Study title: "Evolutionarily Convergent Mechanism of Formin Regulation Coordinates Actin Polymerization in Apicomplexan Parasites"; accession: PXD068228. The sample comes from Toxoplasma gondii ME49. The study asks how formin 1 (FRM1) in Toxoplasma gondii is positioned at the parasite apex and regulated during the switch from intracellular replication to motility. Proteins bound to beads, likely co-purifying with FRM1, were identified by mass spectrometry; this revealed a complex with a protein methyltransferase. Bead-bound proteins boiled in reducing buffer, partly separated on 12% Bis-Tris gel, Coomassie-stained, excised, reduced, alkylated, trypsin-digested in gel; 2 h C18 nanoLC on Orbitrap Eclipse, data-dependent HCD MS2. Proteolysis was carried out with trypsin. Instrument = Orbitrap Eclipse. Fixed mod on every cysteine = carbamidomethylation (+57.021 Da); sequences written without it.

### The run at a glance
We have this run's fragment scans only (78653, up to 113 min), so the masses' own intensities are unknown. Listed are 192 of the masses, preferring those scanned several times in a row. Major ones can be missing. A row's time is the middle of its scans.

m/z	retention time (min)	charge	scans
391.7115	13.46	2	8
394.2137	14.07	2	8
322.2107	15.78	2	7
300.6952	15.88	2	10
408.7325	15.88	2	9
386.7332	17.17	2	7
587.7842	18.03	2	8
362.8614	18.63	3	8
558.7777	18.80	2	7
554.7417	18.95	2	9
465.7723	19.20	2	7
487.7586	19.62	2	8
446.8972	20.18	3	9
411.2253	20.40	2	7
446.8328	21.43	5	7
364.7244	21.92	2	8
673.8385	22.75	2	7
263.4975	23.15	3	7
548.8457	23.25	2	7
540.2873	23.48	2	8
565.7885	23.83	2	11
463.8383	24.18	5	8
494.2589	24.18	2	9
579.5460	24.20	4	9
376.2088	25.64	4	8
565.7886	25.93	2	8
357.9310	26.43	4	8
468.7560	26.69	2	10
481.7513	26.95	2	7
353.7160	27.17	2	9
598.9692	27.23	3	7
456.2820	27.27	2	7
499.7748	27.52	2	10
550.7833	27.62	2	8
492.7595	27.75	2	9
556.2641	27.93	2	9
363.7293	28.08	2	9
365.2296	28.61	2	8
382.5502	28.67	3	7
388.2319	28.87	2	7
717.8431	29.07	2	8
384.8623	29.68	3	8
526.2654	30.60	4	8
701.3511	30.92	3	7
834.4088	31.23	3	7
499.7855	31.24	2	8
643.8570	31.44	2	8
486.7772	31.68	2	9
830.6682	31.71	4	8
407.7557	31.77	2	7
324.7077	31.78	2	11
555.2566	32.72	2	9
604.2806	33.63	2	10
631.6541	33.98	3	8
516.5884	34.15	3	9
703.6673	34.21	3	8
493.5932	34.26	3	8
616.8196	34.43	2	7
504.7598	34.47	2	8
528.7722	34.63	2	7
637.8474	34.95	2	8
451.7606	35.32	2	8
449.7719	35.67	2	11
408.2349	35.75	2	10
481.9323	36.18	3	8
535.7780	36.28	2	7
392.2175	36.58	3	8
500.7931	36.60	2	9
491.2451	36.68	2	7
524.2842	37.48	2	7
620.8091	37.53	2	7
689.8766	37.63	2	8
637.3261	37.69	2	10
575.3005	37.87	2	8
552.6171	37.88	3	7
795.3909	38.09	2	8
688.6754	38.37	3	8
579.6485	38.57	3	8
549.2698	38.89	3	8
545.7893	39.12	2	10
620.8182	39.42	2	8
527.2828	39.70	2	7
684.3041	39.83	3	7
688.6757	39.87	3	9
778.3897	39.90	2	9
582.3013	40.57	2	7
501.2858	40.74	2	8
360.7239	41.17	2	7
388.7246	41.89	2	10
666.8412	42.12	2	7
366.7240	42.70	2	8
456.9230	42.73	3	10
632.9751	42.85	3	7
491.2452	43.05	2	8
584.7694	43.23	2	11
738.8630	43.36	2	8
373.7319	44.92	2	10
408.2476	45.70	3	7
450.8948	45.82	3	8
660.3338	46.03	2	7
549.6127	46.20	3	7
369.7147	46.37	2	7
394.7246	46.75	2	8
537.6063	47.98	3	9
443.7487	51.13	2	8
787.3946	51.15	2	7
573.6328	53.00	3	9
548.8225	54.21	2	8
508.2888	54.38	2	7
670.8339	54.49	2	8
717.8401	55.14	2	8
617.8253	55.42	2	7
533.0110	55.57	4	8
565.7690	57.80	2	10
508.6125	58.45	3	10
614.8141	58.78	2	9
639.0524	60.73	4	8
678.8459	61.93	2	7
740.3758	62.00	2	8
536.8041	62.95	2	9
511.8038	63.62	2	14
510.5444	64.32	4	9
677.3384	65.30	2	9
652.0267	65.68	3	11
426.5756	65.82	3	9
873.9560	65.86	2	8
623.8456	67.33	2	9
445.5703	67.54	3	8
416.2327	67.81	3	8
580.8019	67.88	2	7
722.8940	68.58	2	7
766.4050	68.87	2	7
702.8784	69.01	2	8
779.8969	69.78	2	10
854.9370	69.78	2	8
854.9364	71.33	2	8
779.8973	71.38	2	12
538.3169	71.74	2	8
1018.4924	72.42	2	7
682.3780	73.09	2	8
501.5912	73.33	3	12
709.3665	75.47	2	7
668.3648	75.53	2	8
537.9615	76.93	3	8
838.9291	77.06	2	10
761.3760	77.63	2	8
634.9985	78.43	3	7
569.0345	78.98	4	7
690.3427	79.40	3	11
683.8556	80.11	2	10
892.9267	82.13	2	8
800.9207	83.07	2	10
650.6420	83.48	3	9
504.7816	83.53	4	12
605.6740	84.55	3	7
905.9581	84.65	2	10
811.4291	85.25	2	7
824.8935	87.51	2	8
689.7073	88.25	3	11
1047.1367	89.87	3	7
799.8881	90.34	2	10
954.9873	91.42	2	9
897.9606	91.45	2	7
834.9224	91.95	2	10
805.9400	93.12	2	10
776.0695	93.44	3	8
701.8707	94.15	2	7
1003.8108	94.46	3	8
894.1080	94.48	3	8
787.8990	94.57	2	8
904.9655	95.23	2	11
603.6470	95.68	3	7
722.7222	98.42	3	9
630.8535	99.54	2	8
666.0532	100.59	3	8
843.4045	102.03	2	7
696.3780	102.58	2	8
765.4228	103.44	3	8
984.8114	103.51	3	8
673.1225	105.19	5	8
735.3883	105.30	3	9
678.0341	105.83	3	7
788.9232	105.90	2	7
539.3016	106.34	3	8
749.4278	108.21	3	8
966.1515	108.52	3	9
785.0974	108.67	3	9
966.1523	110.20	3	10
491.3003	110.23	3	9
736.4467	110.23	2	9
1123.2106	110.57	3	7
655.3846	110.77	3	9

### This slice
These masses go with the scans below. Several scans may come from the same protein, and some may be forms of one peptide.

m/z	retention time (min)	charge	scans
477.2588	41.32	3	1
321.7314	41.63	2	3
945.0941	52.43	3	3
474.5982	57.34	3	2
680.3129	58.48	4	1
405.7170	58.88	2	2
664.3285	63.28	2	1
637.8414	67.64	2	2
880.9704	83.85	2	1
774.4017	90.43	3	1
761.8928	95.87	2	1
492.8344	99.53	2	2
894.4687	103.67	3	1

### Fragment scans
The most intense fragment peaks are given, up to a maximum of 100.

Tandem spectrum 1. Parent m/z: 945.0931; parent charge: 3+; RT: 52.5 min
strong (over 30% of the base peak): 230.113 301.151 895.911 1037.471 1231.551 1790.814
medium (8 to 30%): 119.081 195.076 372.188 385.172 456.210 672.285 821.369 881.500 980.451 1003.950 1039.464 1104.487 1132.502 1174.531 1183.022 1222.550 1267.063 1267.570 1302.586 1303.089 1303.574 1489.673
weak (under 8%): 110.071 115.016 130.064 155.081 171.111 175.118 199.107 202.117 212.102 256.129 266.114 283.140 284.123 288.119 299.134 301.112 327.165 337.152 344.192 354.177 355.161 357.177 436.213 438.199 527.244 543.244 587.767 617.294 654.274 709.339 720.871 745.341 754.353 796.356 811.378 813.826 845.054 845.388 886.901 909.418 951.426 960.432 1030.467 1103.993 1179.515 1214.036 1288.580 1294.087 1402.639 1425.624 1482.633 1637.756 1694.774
Ranked matches:
- TQAAPTGEASEPGFSVEHGPSSCLSSSR	0.99
From: Digestive organ expansion factor-like protein (TGME49_270960, S8EYG2)
Matched peaks: 110.071 immonium H | 155.081 internal PG | 171.111 internal PT-CO | 175.118 y1 | 199.107 internal PT | 202.117 a2 | 212.102 b2-H2O | 230.113 b2 | 256.129 internal PTG | 283.140 b3-H2O | 284.123 b3-NH3 | 288.119 internal TGE | 301.151 b3 | 327.165 internal APTG | 344.192 a4 | 354.177 b4-H2O | 355.161 b4-NH3 | 372.188 b4 | 385.172 internal PTGE | 436.213 y4 | 456.210 internal PTGEA | 543.244 internal PTGEAS | 587.767 y11++ | 617.294 internal PGFSVE | 709.339 y6 | 745.341 y14++ | 796.356 y7 | 886.901 y17-H2O++ | 895.911 y17++ | 951.426 y18-H2O++ | 960.432 y18++ | 980.451 y9 | 1003.950 y19++ | 1030.467 y20-H2O++ | 1037.471 y10 | 1039.464 y20++ | 1103.993 y21++ | 1132.502 y22++ | 1174.531 y11 | 1179.515 b13-H2O | 1183.022 y23++ | 1222.550 y24-H2O++ | 1231.551 y24++ | 1267.063 y25++ | 1267.570 y25++ isotope | 1294.087 y26-NH3++ | 1302.586 y26++ | 1303.089 y26++ isotope | 1303.574 y12 | 1402.639 y13 | 1489.673 y14 | 1790.814 y17

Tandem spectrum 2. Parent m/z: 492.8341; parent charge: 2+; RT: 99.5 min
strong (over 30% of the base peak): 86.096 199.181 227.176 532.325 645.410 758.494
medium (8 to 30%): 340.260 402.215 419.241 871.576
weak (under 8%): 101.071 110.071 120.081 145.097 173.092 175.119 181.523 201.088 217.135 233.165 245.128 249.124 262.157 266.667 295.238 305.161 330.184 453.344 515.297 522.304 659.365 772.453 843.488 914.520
Ranked matches:
- ILILLPFR	0.99
From: Digestive organ expansion factor-like protein (TGME49_270960, S8EYG2)
Matched peaks: 86.096 immonium L/I | 120.081 immonium F | 175.119 y1 | 199.181 a2 | 217.135 internal PF-CO | 227.176 b2 | 245.128 internal PF | 266.667 y4++ | 305.161 y2-NH3 | 340.260 b3 | 402.215 y3-NH3 | 419.241 y3 | 453.344 b4 | 515.297 y4-NH3 | 532.325 y4 | 645.410 y5 | 758.494 y6 | 871.576 y7
Likely co-fragmented peptide: TAEFLAALHSIFR (3+, m/z 492.61): 173.092 b2 | 522.304 y4 | 659.365 y5 | 772.453 y6 | 843.488 y7 | 914.520 y8

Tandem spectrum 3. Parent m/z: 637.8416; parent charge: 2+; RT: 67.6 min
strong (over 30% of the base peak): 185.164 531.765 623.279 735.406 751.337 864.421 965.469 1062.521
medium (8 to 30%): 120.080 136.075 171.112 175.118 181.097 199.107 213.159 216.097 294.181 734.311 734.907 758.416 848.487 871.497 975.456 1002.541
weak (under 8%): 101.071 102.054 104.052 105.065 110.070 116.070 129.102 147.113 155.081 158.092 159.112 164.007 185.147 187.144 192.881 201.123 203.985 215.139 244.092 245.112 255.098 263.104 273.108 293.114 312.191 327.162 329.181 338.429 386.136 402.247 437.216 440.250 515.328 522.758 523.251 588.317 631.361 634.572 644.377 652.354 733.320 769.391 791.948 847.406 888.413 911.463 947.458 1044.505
Ranked matches:
- VLPTLQGEFDR	0.99
From: Digestive organ expansion factor-like protein (TGME49_270960, S8EYG2)
Matched peaks: 101.071 immonium Q | 102.054 immonium E | 120.080 immonium F | 158.092 y1-NH3 | 171.112 internal PT-CO | 175.118 y1 | 181.097 internal PT-H2O | 185.164 a2 | 187.144 internal TL-CO | 199.107 internal PT | 213.159 b2 | 215.139 internal TL | 263.104 internal FD | 294.181 internal LPT-H2O | 312.191 internal LPT | 437.216 y3 | 440.250 internal PTLQ | 522.758 y9-H2O++ | 523.251 y9-NH3++ | 531.765 y9++ | 623.279 y5 | 733.320 y6-H2O | 734.311 y6-NH3 | 751.337 y6 | 864.421 y7 | 947.458 y8-H2O | 965.469 y8 | 1044.505 y9-H2O | 1062.521 y9

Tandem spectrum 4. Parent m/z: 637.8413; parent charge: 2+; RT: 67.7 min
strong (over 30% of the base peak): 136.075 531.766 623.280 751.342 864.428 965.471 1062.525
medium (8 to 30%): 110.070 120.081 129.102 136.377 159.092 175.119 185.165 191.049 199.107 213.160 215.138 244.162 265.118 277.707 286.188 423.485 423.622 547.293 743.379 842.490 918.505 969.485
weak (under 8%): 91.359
Same precursor as scan 3 and at about the same time. Recurring here: scan 3's b2, y1, y5, y6, y7, y8, y9 and y9++.
Ranked matches:
- VLPTLQGEFDR	0.99
From: Digestive organ expansion factor-like protein (TGME49_270960, S8EYG2)
Matched peaks: 120.081 immonium F | 175.119 y1 | 185.165 a2 | 199.107 internal PT | 213.160 b2 | 215.138 internal TL | 531.766 y9++ | 623.280 y5 | 751.342 y6 | 864.428 y7 | 965.471 y8 | 1062.525 y9

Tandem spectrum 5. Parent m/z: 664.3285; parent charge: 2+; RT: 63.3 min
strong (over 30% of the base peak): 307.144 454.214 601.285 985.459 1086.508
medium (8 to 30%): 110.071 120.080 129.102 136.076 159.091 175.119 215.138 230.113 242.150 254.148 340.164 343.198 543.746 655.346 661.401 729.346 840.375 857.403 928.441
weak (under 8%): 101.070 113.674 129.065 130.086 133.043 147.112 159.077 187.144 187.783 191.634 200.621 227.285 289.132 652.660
Ranked matches:
- AGLTGAQQFFCK	0.99
From: Digestive organ expansion factor-like protein (TGME49_270960, S8EYG2)
Matched peaks: 101.070 a2 | 120.080 immonium F | 129.065 b2 | 129.102 y1-H2O | 130.086 y1-NH3 | 133.043 immonium C(cam) | 147.112 y1 | 159.077 internal TG | 187.144 internal LT-CO | 215.138 internal LT | 230.113 internal TGA | 242.150 b3 | 289.132 y2-H2O | 307.144 y2 | 343.198 b4 | 454.214 y3 | 543.746 y9++ | 601.285 y4 | 729.346 y5 | 840.375 y6-NH3 | 857.403 y6 | 928.441 y7 | 985.459 y8 | 1086.508 y9

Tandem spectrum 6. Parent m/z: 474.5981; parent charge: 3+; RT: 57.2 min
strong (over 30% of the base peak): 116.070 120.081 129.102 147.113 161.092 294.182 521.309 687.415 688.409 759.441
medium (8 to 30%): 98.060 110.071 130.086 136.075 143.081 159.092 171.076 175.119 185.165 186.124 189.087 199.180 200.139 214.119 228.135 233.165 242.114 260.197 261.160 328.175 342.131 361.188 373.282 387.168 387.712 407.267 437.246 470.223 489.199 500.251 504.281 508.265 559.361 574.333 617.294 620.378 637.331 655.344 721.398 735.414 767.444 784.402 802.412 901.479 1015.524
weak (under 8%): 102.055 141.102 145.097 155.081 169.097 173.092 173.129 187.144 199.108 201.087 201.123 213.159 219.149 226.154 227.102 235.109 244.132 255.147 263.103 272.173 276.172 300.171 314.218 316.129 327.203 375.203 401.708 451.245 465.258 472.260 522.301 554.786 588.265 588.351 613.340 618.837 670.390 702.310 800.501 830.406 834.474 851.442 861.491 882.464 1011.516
Ranked matches:
- GKKPEDFVNIFK	0.99
From: Digestive organ expansion factor-like protein (TGME49_270960, S8EYG2)
Matched peaks: 102.055 immonium E | 120.081 immonium F | 129.102 y1-H2O | 130.086 y1-NH3 | 147.113 y1 | 169.097 b2-NH3 | 186.124 b2 | 261.160 y4++ | 276.172 y2-H2O | 294.182 y2 | 314.218 b3 | 327.203 internal VNI | 328.175 b6++ | 342.131 internal PED | 361.188 internal FVN | 375.203 internal NIF | 401.708 b7++ | 407.267 y3 | 451.245 b8++ | 470.223 internal KPED | 489.199 internal PEDF | 504.281 y4-NH3 | 508.265 b9++ | 521.309 y4 | 522.301 b5-H2O | 554.786 y9++ | 588.265 internal PEDFV | 618.837 y10++ | 620.378 y5 | 637.331 b6-H2O | 655.344 b6 | 702.310 internal PEDFVN | 767.444 y6 | 784.402 b7-H2O | 802.412 b7 | 882.464 y7 | 901.479 b8 | 1011.516 y8 | 1015.524 b9

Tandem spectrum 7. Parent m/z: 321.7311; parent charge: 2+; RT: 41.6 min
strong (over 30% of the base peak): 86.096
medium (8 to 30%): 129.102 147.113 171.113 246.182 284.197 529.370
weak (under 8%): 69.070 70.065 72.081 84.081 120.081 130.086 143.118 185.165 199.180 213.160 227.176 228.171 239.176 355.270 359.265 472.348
Ranked matches: none found

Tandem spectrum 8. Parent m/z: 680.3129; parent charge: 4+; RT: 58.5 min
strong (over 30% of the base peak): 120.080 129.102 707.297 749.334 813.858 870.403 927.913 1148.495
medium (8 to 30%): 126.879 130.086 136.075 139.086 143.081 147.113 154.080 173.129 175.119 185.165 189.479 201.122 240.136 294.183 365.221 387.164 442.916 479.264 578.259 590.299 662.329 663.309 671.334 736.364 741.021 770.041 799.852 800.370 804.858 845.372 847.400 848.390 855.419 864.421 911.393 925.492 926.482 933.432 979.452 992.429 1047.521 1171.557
Ranked matches:
- RYEEEFGVSREDELDQEQNFAK	0.99
From: Digestive organ expansion factor-like protein (TGME49_270960, S8EYG2)
Matched peaks: 120.080 immonium F | 129.102 y1-H2O | 130.086 y1-NH3 | 136.075 immonium Y | 147.113 y1 | 201.122 y2-NH3 | 240.136 y4++ | 365.221 y3 | 479.264 y4 | 578.259 b4 | 590.299 y5-NH3 | 707.297 b5 | 736.364 y6 | 749.334 b12++ | 800.370 y20+++ | 804.858 b13-H2O++ | 813.858 b13++ | 847.400 y7-NH3 | 864.421 y7 | 870.403 b14++ | 911.393 b7 | 927.913 b15++ | 979.452 y8

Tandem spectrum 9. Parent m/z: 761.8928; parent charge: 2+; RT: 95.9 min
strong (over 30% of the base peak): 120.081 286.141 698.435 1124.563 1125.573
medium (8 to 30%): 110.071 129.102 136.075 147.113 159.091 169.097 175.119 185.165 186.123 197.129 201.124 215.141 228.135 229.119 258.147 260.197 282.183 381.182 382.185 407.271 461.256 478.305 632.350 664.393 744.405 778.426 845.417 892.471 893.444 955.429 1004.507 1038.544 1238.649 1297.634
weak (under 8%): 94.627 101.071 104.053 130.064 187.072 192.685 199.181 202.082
Ranked matches:
- ADVISMQNWAFLK	0.99
From: Digestive organ expansion factor-like protein (TGME49_270960, S8EYG2)
Matched peaks: 101.071 immonium Q | 104.053 immonium M | 120.081 immonium F | 129.102 y1-H2O | 147.113 y1 | 159.091 immonium W | 187.072 b2 | 258.147 a3 | 260.197 y2 | 286.141 b3 | 407.271 y3 | 478.305 y4 | 664.393 y5 | 778.426 y6 | 1124.563 y9

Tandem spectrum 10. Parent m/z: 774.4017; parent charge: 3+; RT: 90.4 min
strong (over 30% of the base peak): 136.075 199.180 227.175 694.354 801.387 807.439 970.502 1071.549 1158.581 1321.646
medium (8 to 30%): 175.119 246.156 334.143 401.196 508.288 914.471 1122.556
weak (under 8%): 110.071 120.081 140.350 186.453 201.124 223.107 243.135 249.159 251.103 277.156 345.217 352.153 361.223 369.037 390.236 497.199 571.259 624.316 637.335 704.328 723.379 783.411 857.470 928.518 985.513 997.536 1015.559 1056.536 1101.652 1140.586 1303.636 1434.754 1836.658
Ranked matches:
- LLIEPSGFASYSAALPSNAADAR	0.99
From: Digestive organ expansion factor-like protein (TGME49_270960, S8EYG2)
Matched peaks: 120.081 immonium F | 136.075 immonium Y | 175.119 y1 | 199.180 a2 | 227.175 b2 | 246.156 y2 | 401.196 y8++ | 704.328 y7 | 801.387 y8 | 857.470 b8 | 914.471 y9 | 928.518 b9 | 985.513 y10 | 997.536 b10-H2O | 1015.559 b10 | 1056.536 y11
Likely co-fragmented peptide: LLYSTYLGEFSVR (2+, m/z 774.41): 390.236 b3 | 508.288 y4 | 637.335 y5 | 694.354 y6 | 807.439 y7 | 970.502 y8 | 1071.549 y9 | 1158.581 y10 | 1321.646 y11

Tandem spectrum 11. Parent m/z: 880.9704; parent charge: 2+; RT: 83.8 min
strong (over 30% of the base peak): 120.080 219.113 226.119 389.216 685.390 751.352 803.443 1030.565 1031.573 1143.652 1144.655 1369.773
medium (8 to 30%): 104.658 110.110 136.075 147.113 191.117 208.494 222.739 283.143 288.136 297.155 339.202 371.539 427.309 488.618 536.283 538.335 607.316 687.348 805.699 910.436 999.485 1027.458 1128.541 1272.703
Ranked matches:
- FASSPQLGGLPVAFGNAK	0.90
From: Digestive organ expansion factor-like protein (TGME49_270960, S8EYG2)
Matched peaks: 120.080 immonium F | 147.113 y1 | 191.117 a2 | 219.113 b2 | 288.136 b3-H2O | 339.202 internal PQL | 389.216 y4 | 536.283 y5 | 607.316 y6 | 803.443 y8 | 1030.565 y11 | 1143.652 y12

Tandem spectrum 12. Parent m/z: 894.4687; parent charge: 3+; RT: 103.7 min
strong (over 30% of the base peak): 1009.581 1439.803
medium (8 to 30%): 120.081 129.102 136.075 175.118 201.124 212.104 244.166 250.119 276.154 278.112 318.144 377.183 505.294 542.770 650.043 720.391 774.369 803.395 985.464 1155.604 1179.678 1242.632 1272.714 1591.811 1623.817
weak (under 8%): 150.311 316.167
Ranked matches:
- IPETAFDPNVASPYGLPSSLLHSLR	0.90
From: Digestive organ expansion factor-like protein (TGME49_270960, S8EYG2)
Matched peaks: 120.081 immonium F | 136.075 immonium Y | 175.118 y1 | 201.124 internal SL | 212.104 internal PN | 318.144 internal PYG | 505.294 y9++ | 774.369 b7 | 985.464 b9 | 1009.581 y9 | 1179.678 y11 | 1439.803 y13

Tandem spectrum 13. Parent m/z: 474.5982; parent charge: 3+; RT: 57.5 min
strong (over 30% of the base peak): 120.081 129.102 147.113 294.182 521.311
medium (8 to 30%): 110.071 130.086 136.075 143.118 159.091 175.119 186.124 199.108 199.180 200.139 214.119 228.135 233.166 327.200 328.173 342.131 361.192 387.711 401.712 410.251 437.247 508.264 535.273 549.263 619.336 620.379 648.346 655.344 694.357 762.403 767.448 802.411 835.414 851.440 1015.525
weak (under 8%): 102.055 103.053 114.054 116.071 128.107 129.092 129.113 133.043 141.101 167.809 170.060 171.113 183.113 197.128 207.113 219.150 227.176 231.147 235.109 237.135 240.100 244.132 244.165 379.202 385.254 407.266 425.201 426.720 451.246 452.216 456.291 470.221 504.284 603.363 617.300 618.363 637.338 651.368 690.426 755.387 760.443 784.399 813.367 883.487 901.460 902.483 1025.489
Same precursor as scan 6 and at about the same time. Recurring here: that scan's b9, b9++, y1, y2, y3, y4, y5 and y6.
Ranked matches:
- GKKPEDFVNIFK	0.99
From: Digestive organ expansion factor-like protein (TGME49_270960, S8EYG2)
Matched peaks: 102.055 immonium E | 120.081 immonium F | 129.102 y1-H2O | 130.086 y1-NH3 | 147.113 y1 | 186.124 b2 | 294.182 y2 | 328.173 b6++ | 342.131 internal PED | 401.712 b7++ | 407.266 y3 | 451.246 b8++ | 504.284 y4-NH3 | 508.264 b9++ | 521.311 y4 | 620.379 y5 | 637.338 b6-H2O | 655.344 b6 | 767.448 y6 | 784.399 b7-H2O | 802.411 b7 | 1015.525 b9

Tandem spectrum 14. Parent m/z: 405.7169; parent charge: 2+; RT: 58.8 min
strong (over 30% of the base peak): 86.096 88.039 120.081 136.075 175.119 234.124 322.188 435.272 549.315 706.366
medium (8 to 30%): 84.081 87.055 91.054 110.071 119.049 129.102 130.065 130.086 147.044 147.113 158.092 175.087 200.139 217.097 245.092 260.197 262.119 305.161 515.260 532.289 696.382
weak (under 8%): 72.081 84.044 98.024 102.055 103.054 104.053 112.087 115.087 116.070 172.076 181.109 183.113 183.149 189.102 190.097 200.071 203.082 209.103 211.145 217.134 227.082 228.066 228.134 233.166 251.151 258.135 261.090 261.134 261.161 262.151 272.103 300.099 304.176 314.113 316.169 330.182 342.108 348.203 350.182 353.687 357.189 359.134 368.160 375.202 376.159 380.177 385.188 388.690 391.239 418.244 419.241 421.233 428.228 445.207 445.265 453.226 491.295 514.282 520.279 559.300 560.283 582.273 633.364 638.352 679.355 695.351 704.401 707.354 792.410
Ranked matches: not identified

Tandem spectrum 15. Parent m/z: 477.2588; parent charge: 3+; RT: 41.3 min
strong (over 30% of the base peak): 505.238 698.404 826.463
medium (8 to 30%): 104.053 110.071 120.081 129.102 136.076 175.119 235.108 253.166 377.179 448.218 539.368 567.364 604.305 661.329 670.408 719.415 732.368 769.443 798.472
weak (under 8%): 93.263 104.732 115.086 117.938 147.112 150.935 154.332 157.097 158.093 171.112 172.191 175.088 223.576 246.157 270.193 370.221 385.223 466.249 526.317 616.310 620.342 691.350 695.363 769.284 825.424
Ranked matches:
- LRPSLMAGVGASDR	0.99
From: Digestive organ expansion factor-like protein (TGME49_270960, S8EYG2)
Matched peaks: 104.053 immonium M | 129.102 internal GV-CO | 157.097 internal GV | 158.093 y1-NH3 | 175.119 y1 | 253.166 b2-NH3 | 270.193 b2 | 377.179 y3 | 385.223 b7++ | 448.218 y4 | 505.238 y5 | 539.368 a5 | 567.364 b5 | 604.305 y6 | 661.329 y7 | 670.408 a6 | 698.404 b6 | 732.368 y8 | 769.443 b7 | 798.472 a8 | 826.463 b8

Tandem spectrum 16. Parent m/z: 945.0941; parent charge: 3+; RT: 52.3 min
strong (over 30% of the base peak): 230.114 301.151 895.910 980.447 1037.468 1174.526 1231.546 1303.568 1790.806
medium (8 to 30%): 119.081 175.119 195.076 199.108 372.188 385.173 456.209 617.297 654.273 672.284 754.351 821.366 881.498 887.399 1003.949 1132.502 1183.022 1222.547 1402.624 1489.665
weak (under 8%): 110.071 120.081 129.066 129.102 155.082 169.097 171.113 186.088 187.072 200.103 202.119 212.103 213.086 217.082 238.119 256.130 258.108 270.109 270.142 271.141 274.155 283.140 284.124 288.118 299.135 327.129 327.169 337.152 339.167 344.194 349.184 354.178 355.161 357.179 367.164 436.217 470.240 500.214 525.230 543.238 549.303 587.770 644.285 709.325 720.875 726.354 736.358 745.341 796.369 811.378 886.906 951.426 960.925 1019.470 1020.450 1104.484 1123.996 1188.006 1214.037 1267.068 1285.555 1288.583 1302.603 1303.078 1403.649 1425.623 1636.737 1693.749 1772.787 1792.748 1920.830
Same precursor as scan 1 and at about the same time. Shared peaks include scan 1's y17, y17++, y19++, y22++, y23++, y24++, y25++ and y26++.
Ranked matches:
- TQAAPTGEASEPGFSVEHGPSSCLSSSR	0.99
From: Digestive organ expansion factor-like protein (TGME49_270960, S8EYG2)
Matched peaks: 110.071 immonium H | 120.081 immonium F | 155.082 internal PG | 169.097 internal AP | 171.113 internal PT-CO | 175.119 y1 | 187.072 internal GE | 199.108 internal PT | 200.103 internal QA | 202.119 a2 | 212.103 b2-H2O | 213.086 b2-NH3 | 217.082 internal SE | 230.114 b2 | 238.119 internal PTG-H2O | 256.130 internal PTG | 258.108 internal GEA | 270.109 internal TGE-H2O | 271.141 internal QAA | 283.140 b3-H2O | 284.124 b3-NH3 | 288.118 internal TGE | 301.151 b3 | 327.169 internal APTG | 344.194 a4 | 349.184 y3 | 354.178 b4-H2O | 355.161 b4-NH3 | 372.188 b4 | 385.173 internal PTGE | 436.217 y4 | 456.209 internal PTGEA | 543.238 internal PTGEAS | 549.303 y5 | 587.770 y11++ | 617.297 internal PGFSVE | 709.325 y6 | 745.341 y14++ | 796.369 y7 | 886.906 y17-H2O++ | 887.399 y17-NH3++ | 895.910 y17++ | 951.426 y18-H2O++ | 980.447 y9 | 1003.949 y19++ | 1019.470 b21++ | 1020.450 y10-NH3 | 1037.468 y10 | 1123.996 y22-NH3++ | 1132.502 y22++ | 1174.526 y11 | 1183.022 y23++ | 1222.547 y24-H2O++ | 1231.546 y24++ | 1267.068 y25++ | 1285.555 y12-H2O | 1302.603 y26++ | 1303.568 y12 | 1402.624 y13 | 1489.665 y14 | 1636.737 y15 | 1693.749 y16 | 1772.787 y17-H2O | 1790.806 y17

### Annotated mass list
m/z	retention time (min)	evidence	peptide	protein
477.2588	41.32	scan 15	LRPSLMAGVGASDR	Digestive organ expansion factor-like protein (S8EYG2)
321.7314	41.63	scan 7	unknown	-
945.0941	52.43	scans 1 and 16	TQAAPTGEASEPGFSVEHGPSSCLSSSR	Digestive organ expansion factor-like protein (S8EYG2)
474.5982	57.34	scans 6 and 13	GKKPEDFVNIFK	Digestive organ expansion factor-like protein (S8EYG2)
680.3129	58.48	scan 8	RYEEEFGVSREDELDQEQNFAK	Digestive organ expansion factor-like protein (S8EYG2)
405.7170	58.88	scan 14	unknown	-
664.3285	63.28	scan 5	AGLTGAQQFFCK	Digestive organ expansion factor-like protein (S8EYG2)
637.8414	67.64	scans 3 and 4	VLPTLQGEFDR	Digestive organ expansion factor-like protein (S8EYG2)
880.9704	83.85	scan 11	FASSPQLGGLPVAFGNAK	Digestive organ expansion factor-like protein (S8EYG2)
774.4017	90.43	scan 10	LLIEPSGFASYSAALPSNAADAR	Digestive organ expansion factor-like protein (S8EYG2)
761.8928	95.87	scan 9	ADVISMQNWAFLK	Digestive organ expansion factor-like protein (S8EYG2)
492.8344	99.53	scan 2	ILILLPFR	Digestive organ expansion factor-like protein (S8EYG2)
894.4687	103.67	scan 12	IPETAFDPNVASPYGLPSSLLHSLR	Digestive organ expansion factor-like protein (S8EYG2)

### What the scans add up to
- Scans 1, 2, 3, 4, 5, 6, 8, 9, 10, 11, 12, 13, 15 and 16: 11 peptides of Digestive organ expansion factor-like protein (TGME49_270960, S8EYG2). These scans cover residues 399-421, 454-481, 504-528, 535-552, 734-741, 766-799, 864-876, 897-910, 1035-1046 and 1067-1077 of its 1243 residues.